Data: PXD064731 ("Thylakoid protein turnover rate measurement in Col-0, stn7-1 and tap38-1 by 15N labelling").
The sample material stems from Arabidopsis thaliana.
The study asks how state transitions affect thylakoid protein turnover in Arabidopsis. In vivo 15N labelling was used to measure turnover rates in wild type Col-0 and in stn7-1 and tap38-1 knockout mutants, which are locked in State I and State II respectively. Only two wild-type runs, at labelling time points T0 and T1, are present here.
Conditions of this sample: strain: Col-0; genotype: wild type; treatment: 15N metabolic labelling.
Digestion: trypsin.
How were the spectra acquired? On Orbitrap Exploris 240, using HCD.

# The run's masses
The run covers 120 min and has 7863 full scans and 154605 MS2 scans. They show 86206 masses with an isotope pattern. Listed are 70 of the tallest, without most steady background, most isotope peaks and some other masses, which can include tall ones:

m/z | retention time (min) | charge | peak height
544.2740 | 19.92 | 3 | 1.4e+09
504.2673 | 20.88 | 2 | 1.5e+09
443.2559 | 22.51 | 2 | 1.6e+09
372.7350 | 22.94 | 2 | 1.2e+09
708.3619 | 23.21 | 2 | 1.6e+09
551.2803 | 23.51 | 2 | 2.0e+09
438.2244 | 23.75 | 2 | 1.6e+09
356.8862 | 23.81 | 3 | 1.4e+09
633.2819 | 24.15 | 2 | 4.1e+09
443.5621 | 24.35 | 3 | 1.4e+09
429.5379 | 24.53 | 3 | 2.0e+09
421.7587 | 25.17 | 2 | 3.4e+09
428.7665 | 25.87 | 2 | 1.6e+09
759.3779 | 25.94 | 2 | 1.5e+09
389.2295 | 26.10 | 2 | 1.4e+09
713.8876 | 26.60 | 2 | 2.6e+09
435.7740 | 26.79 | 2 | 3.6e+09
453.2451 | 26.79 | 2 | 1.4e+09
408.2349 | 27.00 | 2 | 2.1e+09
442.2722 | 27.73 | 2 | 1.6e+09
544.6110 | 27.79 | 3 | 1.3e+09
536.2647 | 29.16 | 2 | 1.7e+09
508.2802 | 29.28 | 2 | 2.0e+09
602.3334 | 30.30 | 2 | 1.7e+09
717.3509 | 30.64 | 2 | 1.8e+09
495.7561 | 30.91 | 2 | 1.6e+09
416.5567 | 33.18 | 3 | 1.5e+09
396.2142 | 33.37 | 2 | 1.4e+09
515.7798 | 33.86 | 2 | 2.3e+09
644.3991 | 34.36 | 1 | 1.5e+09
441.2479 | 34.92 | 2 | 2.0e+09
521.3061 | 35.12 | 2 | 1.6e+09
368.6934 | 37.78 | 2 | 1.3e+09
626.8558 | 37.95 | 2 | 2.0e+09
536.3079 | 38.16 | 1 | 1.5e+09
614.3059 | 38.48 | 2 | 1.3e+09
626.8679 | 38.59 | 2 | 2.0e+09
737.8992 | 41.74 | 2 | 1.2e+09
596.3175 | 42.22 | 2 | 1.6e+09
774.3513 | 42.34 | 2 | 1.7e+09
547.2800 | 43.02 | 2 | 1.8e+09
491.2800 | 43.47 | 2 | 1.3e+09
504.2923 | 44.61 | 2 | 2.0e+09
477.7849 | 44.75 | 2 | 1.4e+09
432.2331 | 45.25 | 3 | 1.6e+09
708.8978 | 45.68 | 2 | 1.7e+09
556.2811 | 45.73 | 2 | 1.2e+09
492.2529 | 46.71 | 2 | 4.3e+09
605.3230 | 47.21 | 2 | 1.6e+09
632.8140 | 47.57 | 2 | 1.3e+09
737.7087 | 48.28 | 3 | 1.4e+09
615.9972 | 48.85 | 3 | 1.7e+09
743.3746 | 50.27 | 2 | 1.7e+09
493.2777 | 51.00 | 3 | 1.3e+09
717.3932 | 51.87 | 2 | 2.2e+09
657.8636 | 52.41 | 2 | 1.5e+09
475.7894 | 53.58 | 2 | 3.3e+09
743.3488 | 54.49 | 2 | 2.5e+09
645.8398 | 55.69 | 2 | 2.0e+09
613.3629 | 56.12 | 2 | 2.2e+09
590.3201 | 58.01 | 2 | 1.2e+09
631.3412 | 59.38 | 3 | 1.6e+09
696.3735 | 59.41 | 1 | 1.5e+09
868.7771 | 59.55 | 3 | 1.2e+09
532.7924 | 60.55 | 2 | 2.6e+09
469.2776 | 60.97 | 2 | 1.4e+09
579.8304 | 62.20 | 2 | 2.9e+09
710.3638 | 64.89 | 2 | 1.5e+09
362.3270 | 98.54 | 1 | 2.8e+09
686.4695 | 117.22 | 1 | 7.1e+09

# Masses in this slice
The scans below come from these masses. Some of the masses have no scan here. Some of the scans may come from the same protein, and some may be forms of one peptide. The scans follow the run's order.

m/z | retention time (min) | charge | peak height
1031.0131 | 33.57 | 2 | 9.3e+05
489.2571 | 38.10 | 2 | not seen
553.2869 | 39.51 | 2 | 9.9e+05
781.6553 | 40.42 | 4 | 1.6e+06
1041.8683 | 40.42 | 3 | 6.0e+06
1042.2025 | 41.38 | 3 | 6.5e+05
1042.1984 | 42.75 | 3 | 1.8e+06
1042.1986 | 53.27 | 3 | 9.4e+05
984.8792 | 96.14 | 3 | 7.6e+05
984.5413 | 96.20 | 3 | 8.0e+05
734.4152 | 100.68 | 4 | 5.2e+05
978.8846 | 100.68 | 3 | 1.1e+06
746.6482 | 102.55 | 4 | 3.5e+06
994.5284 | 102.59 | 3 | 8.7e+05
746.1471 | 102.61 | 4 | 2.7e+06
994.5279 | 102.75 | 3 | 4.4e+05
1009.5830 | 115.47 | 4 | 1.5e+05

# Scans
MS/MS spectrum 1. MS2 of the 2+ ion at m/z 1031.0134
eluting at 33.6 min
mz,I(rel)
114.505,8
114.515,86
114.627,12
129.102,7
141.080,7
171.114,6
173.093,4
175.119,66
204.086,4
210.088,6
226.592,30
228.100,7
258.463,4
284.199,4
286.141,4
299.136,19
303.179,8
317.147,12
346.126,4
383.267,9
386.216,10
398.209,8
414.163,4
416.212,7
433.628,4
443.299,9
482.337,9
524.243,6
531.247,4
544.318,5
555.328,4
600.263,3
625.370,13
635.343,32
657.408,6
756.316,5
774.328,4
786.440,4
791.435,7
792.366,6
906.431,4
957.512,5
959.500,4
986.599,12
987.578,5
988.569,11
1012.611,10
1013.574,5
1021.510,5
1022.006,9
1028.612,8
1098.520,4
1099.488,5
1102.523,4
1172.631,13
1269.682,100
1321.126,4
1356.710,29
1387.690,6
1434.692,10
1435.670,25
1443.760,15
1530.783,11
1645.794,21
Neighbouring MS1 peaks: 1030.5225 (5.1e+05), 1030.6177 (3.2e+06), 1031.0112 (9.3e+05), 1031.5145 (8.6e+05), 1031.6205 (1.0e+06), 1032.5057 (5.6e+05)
Assignment: GSTAVDSSSPPSTTELQIQR
Probability correct: 0.99
Competing matches: n/a
Source protein: AT3g61870/F21F14_40 (F21F14.40, Q9M277)
Fragment annotation:
175.119 y1
303.179 y2
544.318 y4
657.408 y5
786.440 y6
1172.631 y10
1269.682 y11
635.343 y11 2+
1356.710 y12
1443.760 y13
1530.783 y14
1645.794 y15
317.147 b4
416.212 b5
531.247 b6
228.100 b3-H2O
299.136 b4-H2O
398.209 b5-H2O
600.263 b7-H2O
774.328 b9-H2O
1022.006 prec-H2O 2+
171.114 int AV
173.093 int TA
286.141 int AVD

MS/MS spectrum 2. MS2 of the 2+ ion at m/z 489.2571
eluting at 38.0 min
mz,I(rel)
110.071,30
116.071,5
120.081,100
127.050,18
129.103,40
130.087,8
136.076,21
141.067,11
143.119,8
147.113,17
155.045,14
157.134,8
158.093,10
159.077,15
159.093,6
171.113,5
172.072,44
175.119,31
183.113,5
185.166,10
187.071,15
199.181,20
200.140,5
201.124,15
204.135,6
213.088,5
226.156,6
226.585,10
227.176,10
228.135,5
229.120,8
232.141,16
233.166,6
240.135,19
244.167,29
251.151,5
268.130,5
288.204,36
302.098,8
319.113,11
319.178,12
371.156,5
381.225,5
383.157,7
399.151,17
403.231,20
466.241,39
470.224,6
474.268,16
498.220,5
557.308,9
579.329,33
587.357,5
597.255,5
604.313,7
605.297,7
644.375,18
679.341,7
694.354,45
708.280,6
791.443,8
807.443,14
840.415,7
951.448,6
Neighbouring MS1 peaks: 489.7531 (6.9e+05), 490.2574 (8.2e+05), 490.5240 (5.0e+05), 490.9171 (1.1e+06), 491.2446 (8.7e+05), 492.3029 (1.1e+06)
Assignment: GEFGILEGR
Probability correct: 0.99
Competing matches: n/a
Source protein: AT3g61870/F21F14_40 (F21F14.40, Q9M277)
Fragment annotation:
175.119 y1
232.141 y2
474.268 y4
587.357 y5
644.375 y6
791.443 y7
187.071 b2
158.093 y1-NH3
159.077 a2
120.081 Imm-F

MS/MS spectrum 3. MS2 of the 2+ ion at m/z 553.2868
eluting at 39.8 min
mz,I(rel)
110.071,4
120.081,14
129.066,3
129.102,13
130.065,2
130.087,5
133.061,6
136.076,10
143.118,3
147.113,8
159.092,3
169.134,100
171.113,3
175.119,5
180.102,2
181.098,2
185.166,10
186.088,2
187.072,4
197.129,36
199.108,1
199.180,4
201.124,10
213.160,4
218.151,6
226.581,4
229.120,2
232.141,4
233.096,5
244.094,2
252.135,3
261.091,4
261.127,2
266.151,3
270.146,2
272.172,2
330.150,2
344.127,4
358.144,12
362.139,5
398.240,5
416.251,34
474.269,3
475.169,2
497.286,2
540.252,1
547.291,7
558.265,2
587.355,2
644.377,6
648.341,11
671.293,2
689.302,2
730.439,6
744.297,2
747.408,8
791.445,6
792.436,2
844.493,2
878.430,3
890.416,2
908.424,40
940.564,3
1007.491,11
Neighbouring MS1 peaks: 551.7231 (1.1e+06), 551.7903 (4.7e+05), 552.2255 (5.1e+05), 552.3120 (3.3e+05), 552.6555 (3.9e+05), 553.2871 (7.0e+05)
Against scan 2, the neutral mass is about 128.06 Da heavier. Recurring here: scan 2's y1, y2, y4, y5, y6 and y7.
Assignment: AGGEFGILEGR
Probability correct: 0.90
Competing matches: n/a
Source protein: AT3g61870/F21F14_40 (F21F14.40, Q9M277)
Fragment annotation:
175.119 y1
232.141 y2
474.269 y4
587.355 y5
644.377 y6
791.445 y7
129.066 b2
186.088 b3
120.081 Imm-F

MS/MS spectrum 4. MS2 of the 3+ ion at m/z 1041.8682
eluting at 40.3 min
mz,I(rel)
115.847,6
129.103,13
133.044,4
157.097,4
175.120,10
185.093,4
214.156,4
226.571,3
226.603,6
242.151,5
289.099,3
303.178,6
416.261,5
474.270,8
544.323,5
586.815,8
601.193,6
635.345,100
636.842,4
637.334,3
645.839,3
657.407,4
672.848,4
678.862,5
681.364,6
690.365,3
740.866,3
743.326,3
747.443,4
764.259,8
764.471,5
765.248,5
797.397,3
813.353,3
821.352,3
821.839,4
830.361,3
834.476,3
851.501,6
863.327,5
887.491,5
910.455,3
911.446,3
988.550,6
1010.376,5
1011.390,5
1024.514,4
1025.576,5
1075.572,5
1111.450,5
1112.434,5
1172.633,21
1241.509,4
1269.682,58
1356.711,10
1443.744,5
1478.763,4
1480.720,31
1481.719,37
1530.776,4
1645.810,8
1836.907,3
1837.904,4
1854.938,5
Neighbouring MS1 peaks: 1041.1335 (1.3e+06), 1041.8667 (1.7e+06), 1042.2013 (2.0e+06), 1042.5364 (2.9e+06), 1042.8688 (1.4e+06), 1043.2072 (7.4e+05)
Relative to scan 1, this peptide measures about 1062.57 Da heavier. Recurring here: that scan's y5, y10, y11, y11 2+, y12, y13, y14 and y15.
Assignment: QLKPTPVSPDGSTAVDSSSPPSTTELQIQR
Probability correct: 0.99
Competing matches: n/a
Source protein: AT3g61870/F21F14_40 (F21F14.40, Q9M277)
Fragment annotation:
175.120 y1
303.178 y2
416.261 y3
544.323 y4
657.407 y5
887.491 y7
988.550 y8
1075.572 y9
1172.633 y10
586.815 y10 2+
1269.682 y11
635.345 y11 2+
1356.711 y12
678.862 y12 2+
1443.744 y13
1530.776 y14
1645.810 y15
242.151 b2
764.471 b7
851.501 b8
690.365 b14 2+
1854.938 b19
747.443 b7-NH3
834.476 b8-NH3
645.839 b13-H2O 2+
681.364 b14-H2O 2+
1836.907 b19-H2O
1837.904 b19-NH3
214.156 a2
157.097 int SP-CO
185.093 int SP

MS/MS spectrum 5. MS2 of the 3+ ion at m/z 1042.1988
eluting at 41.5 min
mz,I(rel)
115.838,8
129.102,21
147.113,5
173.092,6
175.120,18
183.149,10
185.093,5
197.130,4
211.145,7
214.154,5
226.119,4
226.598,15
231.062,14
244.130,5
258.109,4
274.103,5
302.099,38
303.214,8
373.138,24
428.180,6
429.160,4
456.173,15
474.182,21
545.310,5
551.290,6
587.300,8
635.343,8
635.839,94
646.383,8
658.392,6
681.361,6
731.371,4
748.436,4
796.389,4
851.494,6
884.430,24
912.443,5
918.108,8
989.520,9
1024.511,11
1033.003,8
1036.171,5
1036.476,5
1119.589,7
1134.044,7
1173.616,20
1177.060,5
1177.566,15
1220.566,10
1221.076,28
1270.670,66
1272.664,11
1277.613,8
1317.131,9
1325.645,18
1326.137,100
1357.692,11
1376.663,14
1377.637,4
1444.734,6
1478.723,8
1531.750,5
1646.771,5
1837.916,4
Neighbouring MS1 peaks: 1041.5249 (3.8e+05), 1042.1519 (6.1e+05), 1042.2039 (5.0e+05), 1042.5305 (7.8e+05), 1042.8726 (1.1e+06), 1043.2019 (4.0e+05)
Relative to scan 4, the neutral mass is about 0.99 Da heavier. The peaks in common include scan 4's b8 and y1. Shifted by that mass, divided by the ion's charge: scan 4's y4 to 545.310, y5 to 658.392, y8 to 989.520, y10 to 1173.616, y10 2+ to 587.300.
Assignment: QLKPTPVSPDGSTAVDSSSPPSTTELQIQ(deam)R
Probability correct: 0.60
Competing matches: QLKPTPVSPDGSTAVDSSSPPSTTELQ(deam)IQR (confidence 0.30)
Too few site-determining ions to place the modification firmly.
Source protein: AT3g61870/F21F14_40 (F21F14.40, Q9M277)
Fragment annotation for the leading candidate:
175.120 y1
545.310 y4
658.392 y5
989.520 y8
1173.616 y10
587.300 y10 2+
1270.670 y11
635.839 y11 2+
1357.692 y12
1444.734 y13
1531.750 y14
1646.771 y15
851.494 b8
884.430 b18 2+
681.361 b14-H2O 2+
731.371 b15-NH3 2+
1837.916 b19-NH3
214.154 a2
1036.171 prec-H2O 3+

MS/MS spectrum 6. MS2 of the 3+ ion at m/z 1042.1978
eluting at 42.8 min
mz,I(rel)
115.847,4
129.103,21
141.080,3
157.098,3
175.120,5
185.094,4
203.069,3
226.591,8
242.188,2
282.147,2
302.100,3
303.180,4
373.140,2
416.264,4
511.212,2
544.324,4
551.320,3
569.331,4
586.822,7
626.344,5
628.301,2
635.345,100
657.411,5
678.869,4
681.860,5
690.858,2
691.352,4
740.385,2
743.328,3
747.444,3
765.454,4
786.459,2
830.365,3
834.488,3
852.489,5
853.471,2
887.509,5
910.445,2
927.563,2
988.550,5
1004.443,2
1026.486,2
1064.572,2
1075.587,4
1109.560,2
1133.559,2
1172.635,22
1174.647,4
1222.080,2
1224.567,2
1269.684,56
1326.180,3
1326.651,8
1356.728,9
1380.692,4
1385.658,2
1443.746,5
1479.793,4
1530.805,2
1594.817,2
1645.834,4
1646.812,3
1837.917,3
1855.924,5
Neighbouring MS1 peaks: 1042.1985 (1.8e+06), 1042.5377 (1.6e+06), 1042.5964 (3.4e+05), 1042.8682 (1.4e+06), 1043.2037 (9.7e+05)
Against scan 4, the neutral mass is about 0.99 Da heavier. The peaks in common include scan 4's y10 2+, y11, y11 2+, y12, y12 2+, y13, y14 and y15. Moved by the same mass, divided by the ion's charge: scan 4's b7 to 765.454, b8 to 852.489, b14 2+ to 690.858, b19 to 1855.924.
Assignment: Q(deam)LKPTPVSPDGSTAVDSSSPPSTTELQIQR
Probability correct: 0.98
Competing matches: n/a
Source protein: AT3g61870/F21F14_40 (F21F14.40, Q9M277)
Fragment annotation:
175.120 y1
303.180 y2
416.264 y3
544.324 y4
657.411 y5
786.459 y6
887.509 y7
988.550 y8
1075.587 y9
1172.635 y10
586.822 y10 2+
1269.684 y11
635.345 y11 2+
1356.728 y12
678.869 y12 2+
1443.746 y13
1530.805 y14
1645.834 y15
569.331 b5
765.454 b7
852.489 b8
1064.572 b10
1380.692 b14
690.858 b14 2+
1479.793 b15
740.385 b15 2+
1594.817 b16
1855.924 b19
626.344 y11-H2O 2+
551.320 b5-H2O
747.444 b7-H2O
834.488 b8-H2O
681.860 b14-H2O 2+
1837.917 b19-H2O
157.098 int SP-CO
185.094 int SP
203.069 int DS
242.188 int LK
282.147 int SPP

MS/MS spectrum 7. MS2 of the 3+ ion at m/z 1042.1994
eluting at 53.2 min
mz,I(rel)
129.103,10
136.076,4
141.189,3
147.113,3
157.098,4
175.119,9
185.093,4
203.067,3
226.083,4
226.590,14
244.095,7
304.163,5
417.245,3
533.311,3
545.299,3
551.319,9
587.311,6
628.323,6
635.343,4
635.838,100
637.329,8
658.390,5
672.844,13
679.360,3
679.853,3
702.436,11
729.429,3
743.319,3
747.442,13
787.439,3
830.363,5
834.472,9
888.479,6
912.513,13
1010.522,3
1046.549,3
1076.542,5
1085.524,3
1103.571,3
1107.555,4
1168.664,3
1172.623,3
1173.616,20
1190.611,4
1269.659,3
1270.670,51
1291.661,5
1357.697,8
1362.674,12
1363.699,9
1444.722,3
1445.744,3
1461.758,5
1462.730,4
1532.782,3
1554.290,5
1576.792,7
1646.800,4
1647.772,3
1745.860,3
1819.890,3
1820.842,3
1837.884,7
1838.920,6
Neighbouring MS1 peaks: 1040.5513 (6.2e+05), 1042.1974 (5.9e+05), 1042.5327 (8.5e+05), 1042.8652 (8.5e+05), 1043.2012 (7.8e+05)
Against scan 4, the neutral mass is about 0.99 Da heavier. Shared peaks include that scan's y1. Moved by the same mass: that scan's y2 to 304.163, y3 to 417.245, y5 to 658.390, y7 to 888.479, y10 to 1173.616.
Assignment: QLKPTPVSPDGSTAVDSSSPPSTTELQIQ(deam)R
Probability correct: 0.90
Competing matches: n/a
Source protein: AT3g61870/F21F14_40 (F21F14.40, Q9M277)
Fragment annotation:
175.119 y1
304.163 y2
417.245 y3
545.299 y4
658.390 y5
787.439 y6
888.479 y7
1173.616 y10
587.311 y10 2+
1270.670 y11
635.838 y11 2+
1357.697 y12
679.360 y12 2+
1444.722 y13
1646.800 y15
1745.860 y16
551.319 b5-NH3
747.442 b7-NH3
834.472 b8-NH3
1046.549 b10-NH3
1103.571 b11-NH3
1190.611 b12-NH3
1291.661 b13-NH3
1362.674 b14-NH3
1461.758 b15-NH3
1576.792 b16-NH3
1837.884 b19-NH3
157.098 int SP-CO
185.093 int SP
203.067 int DS

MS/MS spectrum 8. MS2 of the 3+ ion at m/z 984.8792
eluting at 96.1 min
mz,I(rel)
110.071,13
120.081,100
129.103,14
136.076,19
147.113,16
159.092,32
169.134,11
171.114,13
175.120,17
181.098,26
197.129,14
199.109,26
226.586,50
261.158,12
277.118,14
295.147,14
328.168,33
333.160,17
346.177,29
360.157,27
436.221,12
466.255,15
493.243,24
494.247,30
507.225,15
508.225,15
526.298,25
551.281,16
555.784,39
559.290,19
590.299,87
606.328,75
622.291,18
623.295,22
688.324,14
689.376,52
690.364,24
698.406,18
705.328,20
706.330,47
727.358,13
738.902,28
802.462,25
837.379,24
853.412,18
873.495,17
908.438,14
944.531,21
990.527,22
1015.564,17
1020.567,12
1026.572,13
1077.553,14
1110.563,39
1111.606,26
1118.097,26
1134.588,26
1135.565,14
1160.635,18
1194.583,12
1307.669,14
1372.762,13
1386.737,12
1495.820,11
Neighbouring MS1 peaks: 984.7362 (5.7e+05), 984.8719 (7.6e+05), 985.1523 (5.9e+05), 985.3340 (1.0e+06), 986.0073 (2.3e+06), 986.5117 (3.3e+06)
Assignment: LFPGPHLYAGAGITVLWAAAAALVPAM(ox)QK as its M+2 isotope
Probability correct: 0.90
Competing matches: n/a
Source protein: AT3g61870/F21F14_40 (F21F14.40, Q9M277)
Fragment annotation:
147.113 y1
493.243 y4
590.299 y5
689.376 y6
802.462 y7
873.495 y8
944.531 y9
1015.564 y10
261.158 b2
129.103 y1-H2O
526.298 y5-CH4SO
738.902 b15-H2O 2+
110.071 Imm-H
120.081 Imm-F
136.076 Imm-Y
159.092 Imm-W

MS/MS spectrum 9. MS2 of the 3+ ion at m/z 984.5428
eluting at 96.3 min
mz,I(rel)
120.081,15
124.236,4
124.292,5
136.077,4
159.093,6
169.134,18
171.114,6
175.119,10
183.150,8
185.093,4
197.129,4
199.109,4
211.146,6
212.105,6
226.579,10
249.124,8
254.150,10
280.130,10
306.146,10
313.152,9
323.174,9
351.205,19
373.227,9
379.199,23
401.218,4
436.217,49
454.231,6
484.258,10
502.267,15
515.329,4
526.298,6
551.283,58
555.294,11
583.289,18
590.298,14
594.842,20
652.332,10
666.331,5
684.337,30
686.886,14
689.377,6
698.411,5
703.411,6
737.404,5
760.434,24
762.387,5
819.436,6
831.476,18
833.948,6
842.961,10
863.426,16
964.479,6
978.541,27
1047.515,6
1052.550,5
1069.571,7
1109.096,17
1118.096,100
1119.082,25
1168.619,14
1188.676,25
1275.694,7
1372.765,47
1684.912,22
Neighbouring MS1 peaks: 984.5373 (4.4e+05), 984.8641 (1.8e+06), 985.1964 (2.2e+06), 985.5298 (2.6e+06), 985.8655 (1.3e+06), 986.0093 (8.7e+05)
Assignment: LFPGPHLYAGAGITVLWAAAAALVPAM(ox)QK as its M+1 isotope
Probability correct: 0.55
Competing matches: YSVFRIGPVWSVSMAAAVM(ox)GLVLLGRR (confidence 0.10)
The fragments do not clearly separate these candidates.
Source protein: AT3g61870/F21F14_40 (F21F14.40, Q9M277), if the peptide is right
Fragment annotation for the leading candidate:
590.298 y5
689.377 y6
526.298 y5-CH4SO
1069.571 y11-NH3
978.541 prec-NH3 3+
120.081 Imm-F
136.077 Imm-Y
159.093 Imm-W

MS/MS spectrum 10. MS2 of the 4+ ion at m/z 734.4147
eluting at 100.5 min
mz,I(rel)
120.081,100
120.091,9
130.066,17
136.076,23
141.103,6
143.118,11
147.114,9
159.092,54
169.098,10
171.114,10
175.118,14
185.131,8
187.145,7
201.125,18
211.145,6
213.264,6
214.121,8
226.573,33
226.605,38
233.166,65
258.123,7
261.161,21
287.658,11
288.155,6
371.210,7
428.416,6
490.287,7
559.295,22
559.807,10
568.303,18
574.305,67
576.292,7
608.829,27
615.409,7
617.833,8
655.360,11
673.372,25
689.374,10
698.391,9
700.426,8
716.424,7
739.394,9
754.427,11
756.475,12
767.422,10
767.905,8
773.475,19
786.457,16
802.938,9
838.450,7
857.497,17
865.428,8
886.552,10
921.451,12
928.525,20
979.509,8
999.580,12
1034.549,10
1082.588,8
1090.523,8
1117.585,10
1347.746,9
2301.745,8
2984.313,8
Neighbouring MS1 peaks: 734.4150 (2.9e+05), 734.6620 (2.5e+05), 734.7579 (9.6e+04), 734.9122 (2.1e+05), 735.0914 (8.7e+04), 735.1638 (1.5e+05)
Assignment: LFPGPHLYAGAGITVLWAAAAALVPAMQK
Probability correct: 0.90
Competing matches: n/a
Source protein: AT3g61870/F21F14_40 (F21F14.40, Q9M277)
Fragment annotation:
147.114 y1
574.305 y5
287.658 y5 2+
673.372 y6
786.457 y7
857.497 y8
928.525 y9
999.580 y10
261.161 b2
698.391 b14 2+
689.374 b14-H2O 2+
233.166 a2
141.103 int PA-CO
143.118 int GI-CO
169.098 int PA
171.114 int GI
185.131 int AL
201.125 int TV
214.121 int AAA
258.123 int WA
371.210 int LWA
120.081 Imm-F
136.076 Imm-Y
159.092 Imm-W

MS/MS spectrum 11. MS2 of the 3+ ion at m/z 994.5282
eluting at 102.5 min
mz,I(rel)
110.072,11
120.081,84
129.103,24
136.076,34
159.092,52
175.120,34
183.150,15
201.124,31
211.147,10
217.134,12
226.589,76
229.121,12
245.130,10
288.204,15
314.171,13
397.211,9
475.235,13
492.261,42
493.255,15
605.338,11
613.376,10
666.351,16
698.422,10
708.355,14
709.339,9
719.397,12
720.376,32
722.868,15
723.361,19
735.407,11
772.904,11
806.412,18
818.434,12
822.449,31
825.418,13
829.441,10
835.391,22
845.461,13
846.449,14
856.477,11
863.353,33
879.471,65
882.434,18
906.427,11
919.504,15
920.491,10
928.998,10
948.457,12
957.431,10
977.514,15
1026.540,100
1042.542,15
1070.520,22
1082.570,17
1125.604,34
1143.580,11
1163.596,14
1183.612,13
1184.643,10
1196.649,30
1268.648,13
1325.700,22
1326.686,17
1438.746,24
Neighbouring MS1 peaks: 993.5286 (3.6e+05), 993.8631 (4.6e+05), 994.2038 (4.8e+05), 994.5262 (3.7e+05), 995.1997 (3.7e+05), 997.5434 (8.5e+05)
Assignment: DKHFDAGSVLLGFGVLEAVFGGVNTYLR
Probability correct: 0.99
Competing matches: n/a
Source protein: AT3g61870/F21F14_40 (F21F14.40, Q9M277)
Fragment annotation:
175.120 y1
288.204 y2
666.351 y5
822.449 y7
879.471 y8
1026.540 y9
1125.604 y10
1196.649 y11
1325.700 y12
1438.746 y13
957.431 b9
1070.520 b10
1183.612 b11
722.868 b14 2+
928.998 b18 2+
1042.542 a10
314.171 int LEA
110.072 Imm-H
120.081 Imm-F
136.076 Imm-Y

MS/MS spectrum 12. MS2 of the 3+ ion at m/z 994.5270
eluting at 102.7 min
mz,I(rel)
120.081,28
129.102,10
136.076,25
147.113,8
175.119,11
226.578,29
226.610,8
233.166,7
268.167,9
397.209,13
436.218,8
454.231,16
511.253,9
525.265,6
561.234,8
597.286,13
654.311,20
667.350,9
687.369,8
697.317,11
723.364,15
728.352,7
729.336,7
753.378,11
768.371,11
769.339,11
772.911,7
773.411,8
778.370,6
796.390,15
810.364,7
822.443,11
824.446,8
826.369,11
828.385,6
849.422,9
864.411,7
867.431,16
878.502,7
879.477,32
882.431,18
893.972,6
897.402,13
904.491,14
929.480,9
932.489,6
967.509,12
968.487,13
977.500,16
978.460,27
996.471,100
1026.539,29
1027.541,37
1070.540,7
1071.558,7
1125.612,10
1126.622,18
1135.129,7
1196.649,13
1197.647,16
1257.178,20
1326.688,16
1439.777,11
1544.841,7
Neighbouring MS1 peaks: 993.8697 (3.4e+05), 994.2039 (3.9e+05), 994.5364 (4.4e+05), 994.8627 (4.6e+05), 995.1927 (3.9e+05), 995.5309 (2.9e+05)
Same precursor as scan 11 and at about the same time. Shared peaks include scan 11's b10, y1, y7, y8, y9, y10 and y11.
Assignment: DKHFDAGSVLLGFGVLEAVFGGVNTYLR
Probability correct: 0.90
Competing matches: n/a
Source protein: AT3g61870/F21F14_40 (F21F14.40, Q9M277)
Fragment annotation:
175.119 y1
822.443 y7
879.477 y8
1026.539 y9
1125.612 y10
1196.649 y11
1070.540 b10
1071.558 b21-H2O 2+
120.081 Imm-F
136.076 Imm-Y
1027.541 y9 13C
1197.647 y11 13C

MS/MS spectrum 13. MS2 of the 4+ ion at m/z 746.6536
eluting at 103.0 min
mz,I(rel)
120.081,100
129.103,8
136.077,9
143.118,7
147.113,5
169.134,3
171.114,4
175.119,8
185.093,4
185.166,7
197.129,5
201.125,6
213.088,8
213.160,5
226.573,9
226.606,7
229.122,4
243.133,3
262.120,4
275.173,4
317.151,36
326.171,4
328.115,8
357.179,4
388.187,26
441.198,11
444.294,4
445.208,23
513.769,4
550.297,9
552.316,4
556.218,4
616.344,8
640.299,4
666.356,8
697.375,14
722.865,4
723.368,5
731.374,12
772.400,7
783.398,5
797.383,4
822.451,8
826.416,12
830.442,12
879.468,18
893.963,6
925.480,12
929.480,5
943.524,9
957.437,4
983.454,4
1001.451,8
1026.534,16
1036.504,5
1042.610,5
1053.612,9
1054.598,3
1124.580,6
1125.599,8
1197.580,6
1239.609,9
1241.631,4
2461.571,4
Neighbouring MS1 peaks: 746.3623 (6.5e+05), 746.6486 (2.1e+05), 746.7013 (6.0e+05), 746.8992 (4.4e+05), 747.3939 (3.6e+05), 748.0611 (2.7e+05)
Assignment: DKHFDAGSVLLGFGVLEAVFGGVNTYLR as its M+2 isotope
Probability correct: 0.90
Competing matches: n/a
Source protein: AT3g61870/F21F14_40 (F21F14.40, Q9M277)
Fragment annotation:
175.119 y1
552.316 y4
666.356 y5
822.451 y7
879.468 y8
1026.534 y9
513.769 y9 2+
1125.599 y10
957.437 b9
722.865 b14 2+
772.400 b15 2+
262.120 int GFG
120.081 Imm-F
136.077 Imm-Y
723.368 b14 2+ 13C

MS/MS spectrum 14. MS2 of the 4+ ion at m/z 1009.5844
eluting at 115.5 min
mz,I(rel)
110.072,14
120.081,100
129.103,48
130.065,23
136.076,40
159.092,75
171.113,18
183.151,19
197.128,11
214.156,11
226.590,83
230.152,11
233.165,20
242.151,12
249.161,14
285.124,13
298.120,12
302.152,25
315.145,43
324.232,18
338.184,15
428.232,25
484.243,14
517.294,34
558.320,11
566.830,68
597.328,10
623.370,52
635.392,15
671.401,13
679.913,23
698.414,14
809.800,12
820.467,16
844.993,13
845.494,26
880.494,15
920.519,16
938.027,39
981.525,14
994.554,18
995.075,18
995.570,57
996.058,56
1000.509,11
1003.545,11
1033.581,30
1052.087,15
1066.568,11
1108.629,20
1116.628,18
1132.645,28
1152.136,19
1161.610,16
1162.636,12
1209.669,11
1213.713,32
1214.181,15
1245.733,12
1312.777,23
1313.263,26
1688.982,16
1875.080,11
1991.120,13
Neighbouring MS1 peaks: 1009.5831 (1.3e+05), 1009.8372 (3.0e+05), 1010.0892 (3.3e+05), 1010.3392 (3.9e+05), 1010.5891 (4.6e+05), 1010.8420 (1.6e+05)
Assignment: SLHIALNAVNVLLFIWQIPTGLDIVLKVFEFTKWP
Probability correct: 0.90
Competing matches: n/a
Source protein: AT3g61870/F21F14_40 (F21F14.40, Q9M277)
Fragment annotation:
302.152 y2
995.570 y17 2+
1052.087 y18 2+
338.184 b3
635.392 b6
820.467 b8
1033.581 b10
517.294 b10 2+
1132.645 b11
566.830 b11 2+
1245.733 b12
623.370 b12 2+
679.913 b13 2+
938.027 y16-H2O 2+
558.320 b11-NH3 2+
671.401 b13-NH3 2+
1312.777 b24-H2O 2+
1313.263 b24-NH3 2+
171.113 int AV
214.156 int QI-CO
230.152 int TK
242.151 int QI
315.145 int WQ
428.232 int IWQ
484.243 int PTGLD
597.328 int PTGLDI
110.072 Imm-H
120.081 Imm-F
159.092 Imm-W

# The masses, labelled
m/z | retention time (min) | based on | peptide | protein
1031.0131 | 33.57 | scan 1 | GSTAVDSSSPPSTTELQIQR | F21F14.40
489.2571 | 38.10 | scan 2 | GEFGILEGR | F21F14.40
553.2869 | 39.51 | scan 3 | AGGEFGILEGR | F21F14.40
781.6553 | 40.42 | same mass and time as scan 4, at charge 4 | QLKPTPVSPDGSTAVDSSSPPSTTELQIQR | F21F14.40
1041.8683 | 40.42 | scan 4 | QLKPTPVSPDGSTAVDSSSPPSTTELQIQR | F21F14.40
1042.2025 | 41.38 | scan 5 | QLKPTPVSPDGSTAVDSSSPPSTTELQIQ(deam)R (site uncertain) | F21F14.40
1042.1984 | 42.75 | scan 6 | Q(deam)LKPTPVSPDGSTAVDSSSPPSTTELQIQR | F21F14.40
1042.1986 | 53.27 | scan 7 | QLKPTPVSPDGSTAVDSSSPPSTTELQIQ(deam)R | F21F14.40
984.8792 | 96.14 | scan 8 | LFPGPHLYAGAGITVLWAAAAALVPAM(ox)QK as its M+2 isotope | F21F14.40
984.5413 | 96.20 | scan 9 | LFPGPHLYAGAGITVLWAAAAALVPAM(ox)QK as its M+1 isotope (uncertain) | F21F14.40, if the peptide is right
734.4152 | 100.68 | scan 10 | LFPGPHLYAGAGITVLWAAAAALVPAMQK | F21F14.40
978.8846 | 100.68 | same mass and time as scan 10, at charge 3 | LFPGPHLYAGAGITVLWAAAAALVPAMQK | F21F14.40
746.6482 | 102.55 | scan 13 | DKHFDAGSVLLGFGVLEAVFGGVNTYLR as its M+2 isotope | F21F14.40
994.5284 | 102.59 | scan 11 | DKHFDAGSVLLGFGVLEAVFGGVNTYLR | F21F14.40
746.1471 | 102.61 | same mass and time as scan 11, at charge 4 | DKHFDAGSVLLGFGVLEAVFGGVNTYLR | F21F14.40
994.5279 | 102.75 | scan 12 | DKHFDAGSVLLGFGVLEAVFGGVNTYLR | F21F14.40
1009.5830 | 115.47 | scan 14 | SLHIALNAVNVLLFIWQIPTGLDIVLKVFEFTKWP | F21F14.40

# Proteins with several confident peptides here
- Scans 1, 2, 3, 4, 5, 6, 7, 8, 10, 11, 12, 13 and 14: 7 peptides of AT3g61870/F21F14_40 (F21F14.40, Q9M277). These scans cover residues 75-85, 128-157, 172-199, 203-231 and 238-272 of its 272 residues. Scan 9 may belong here too.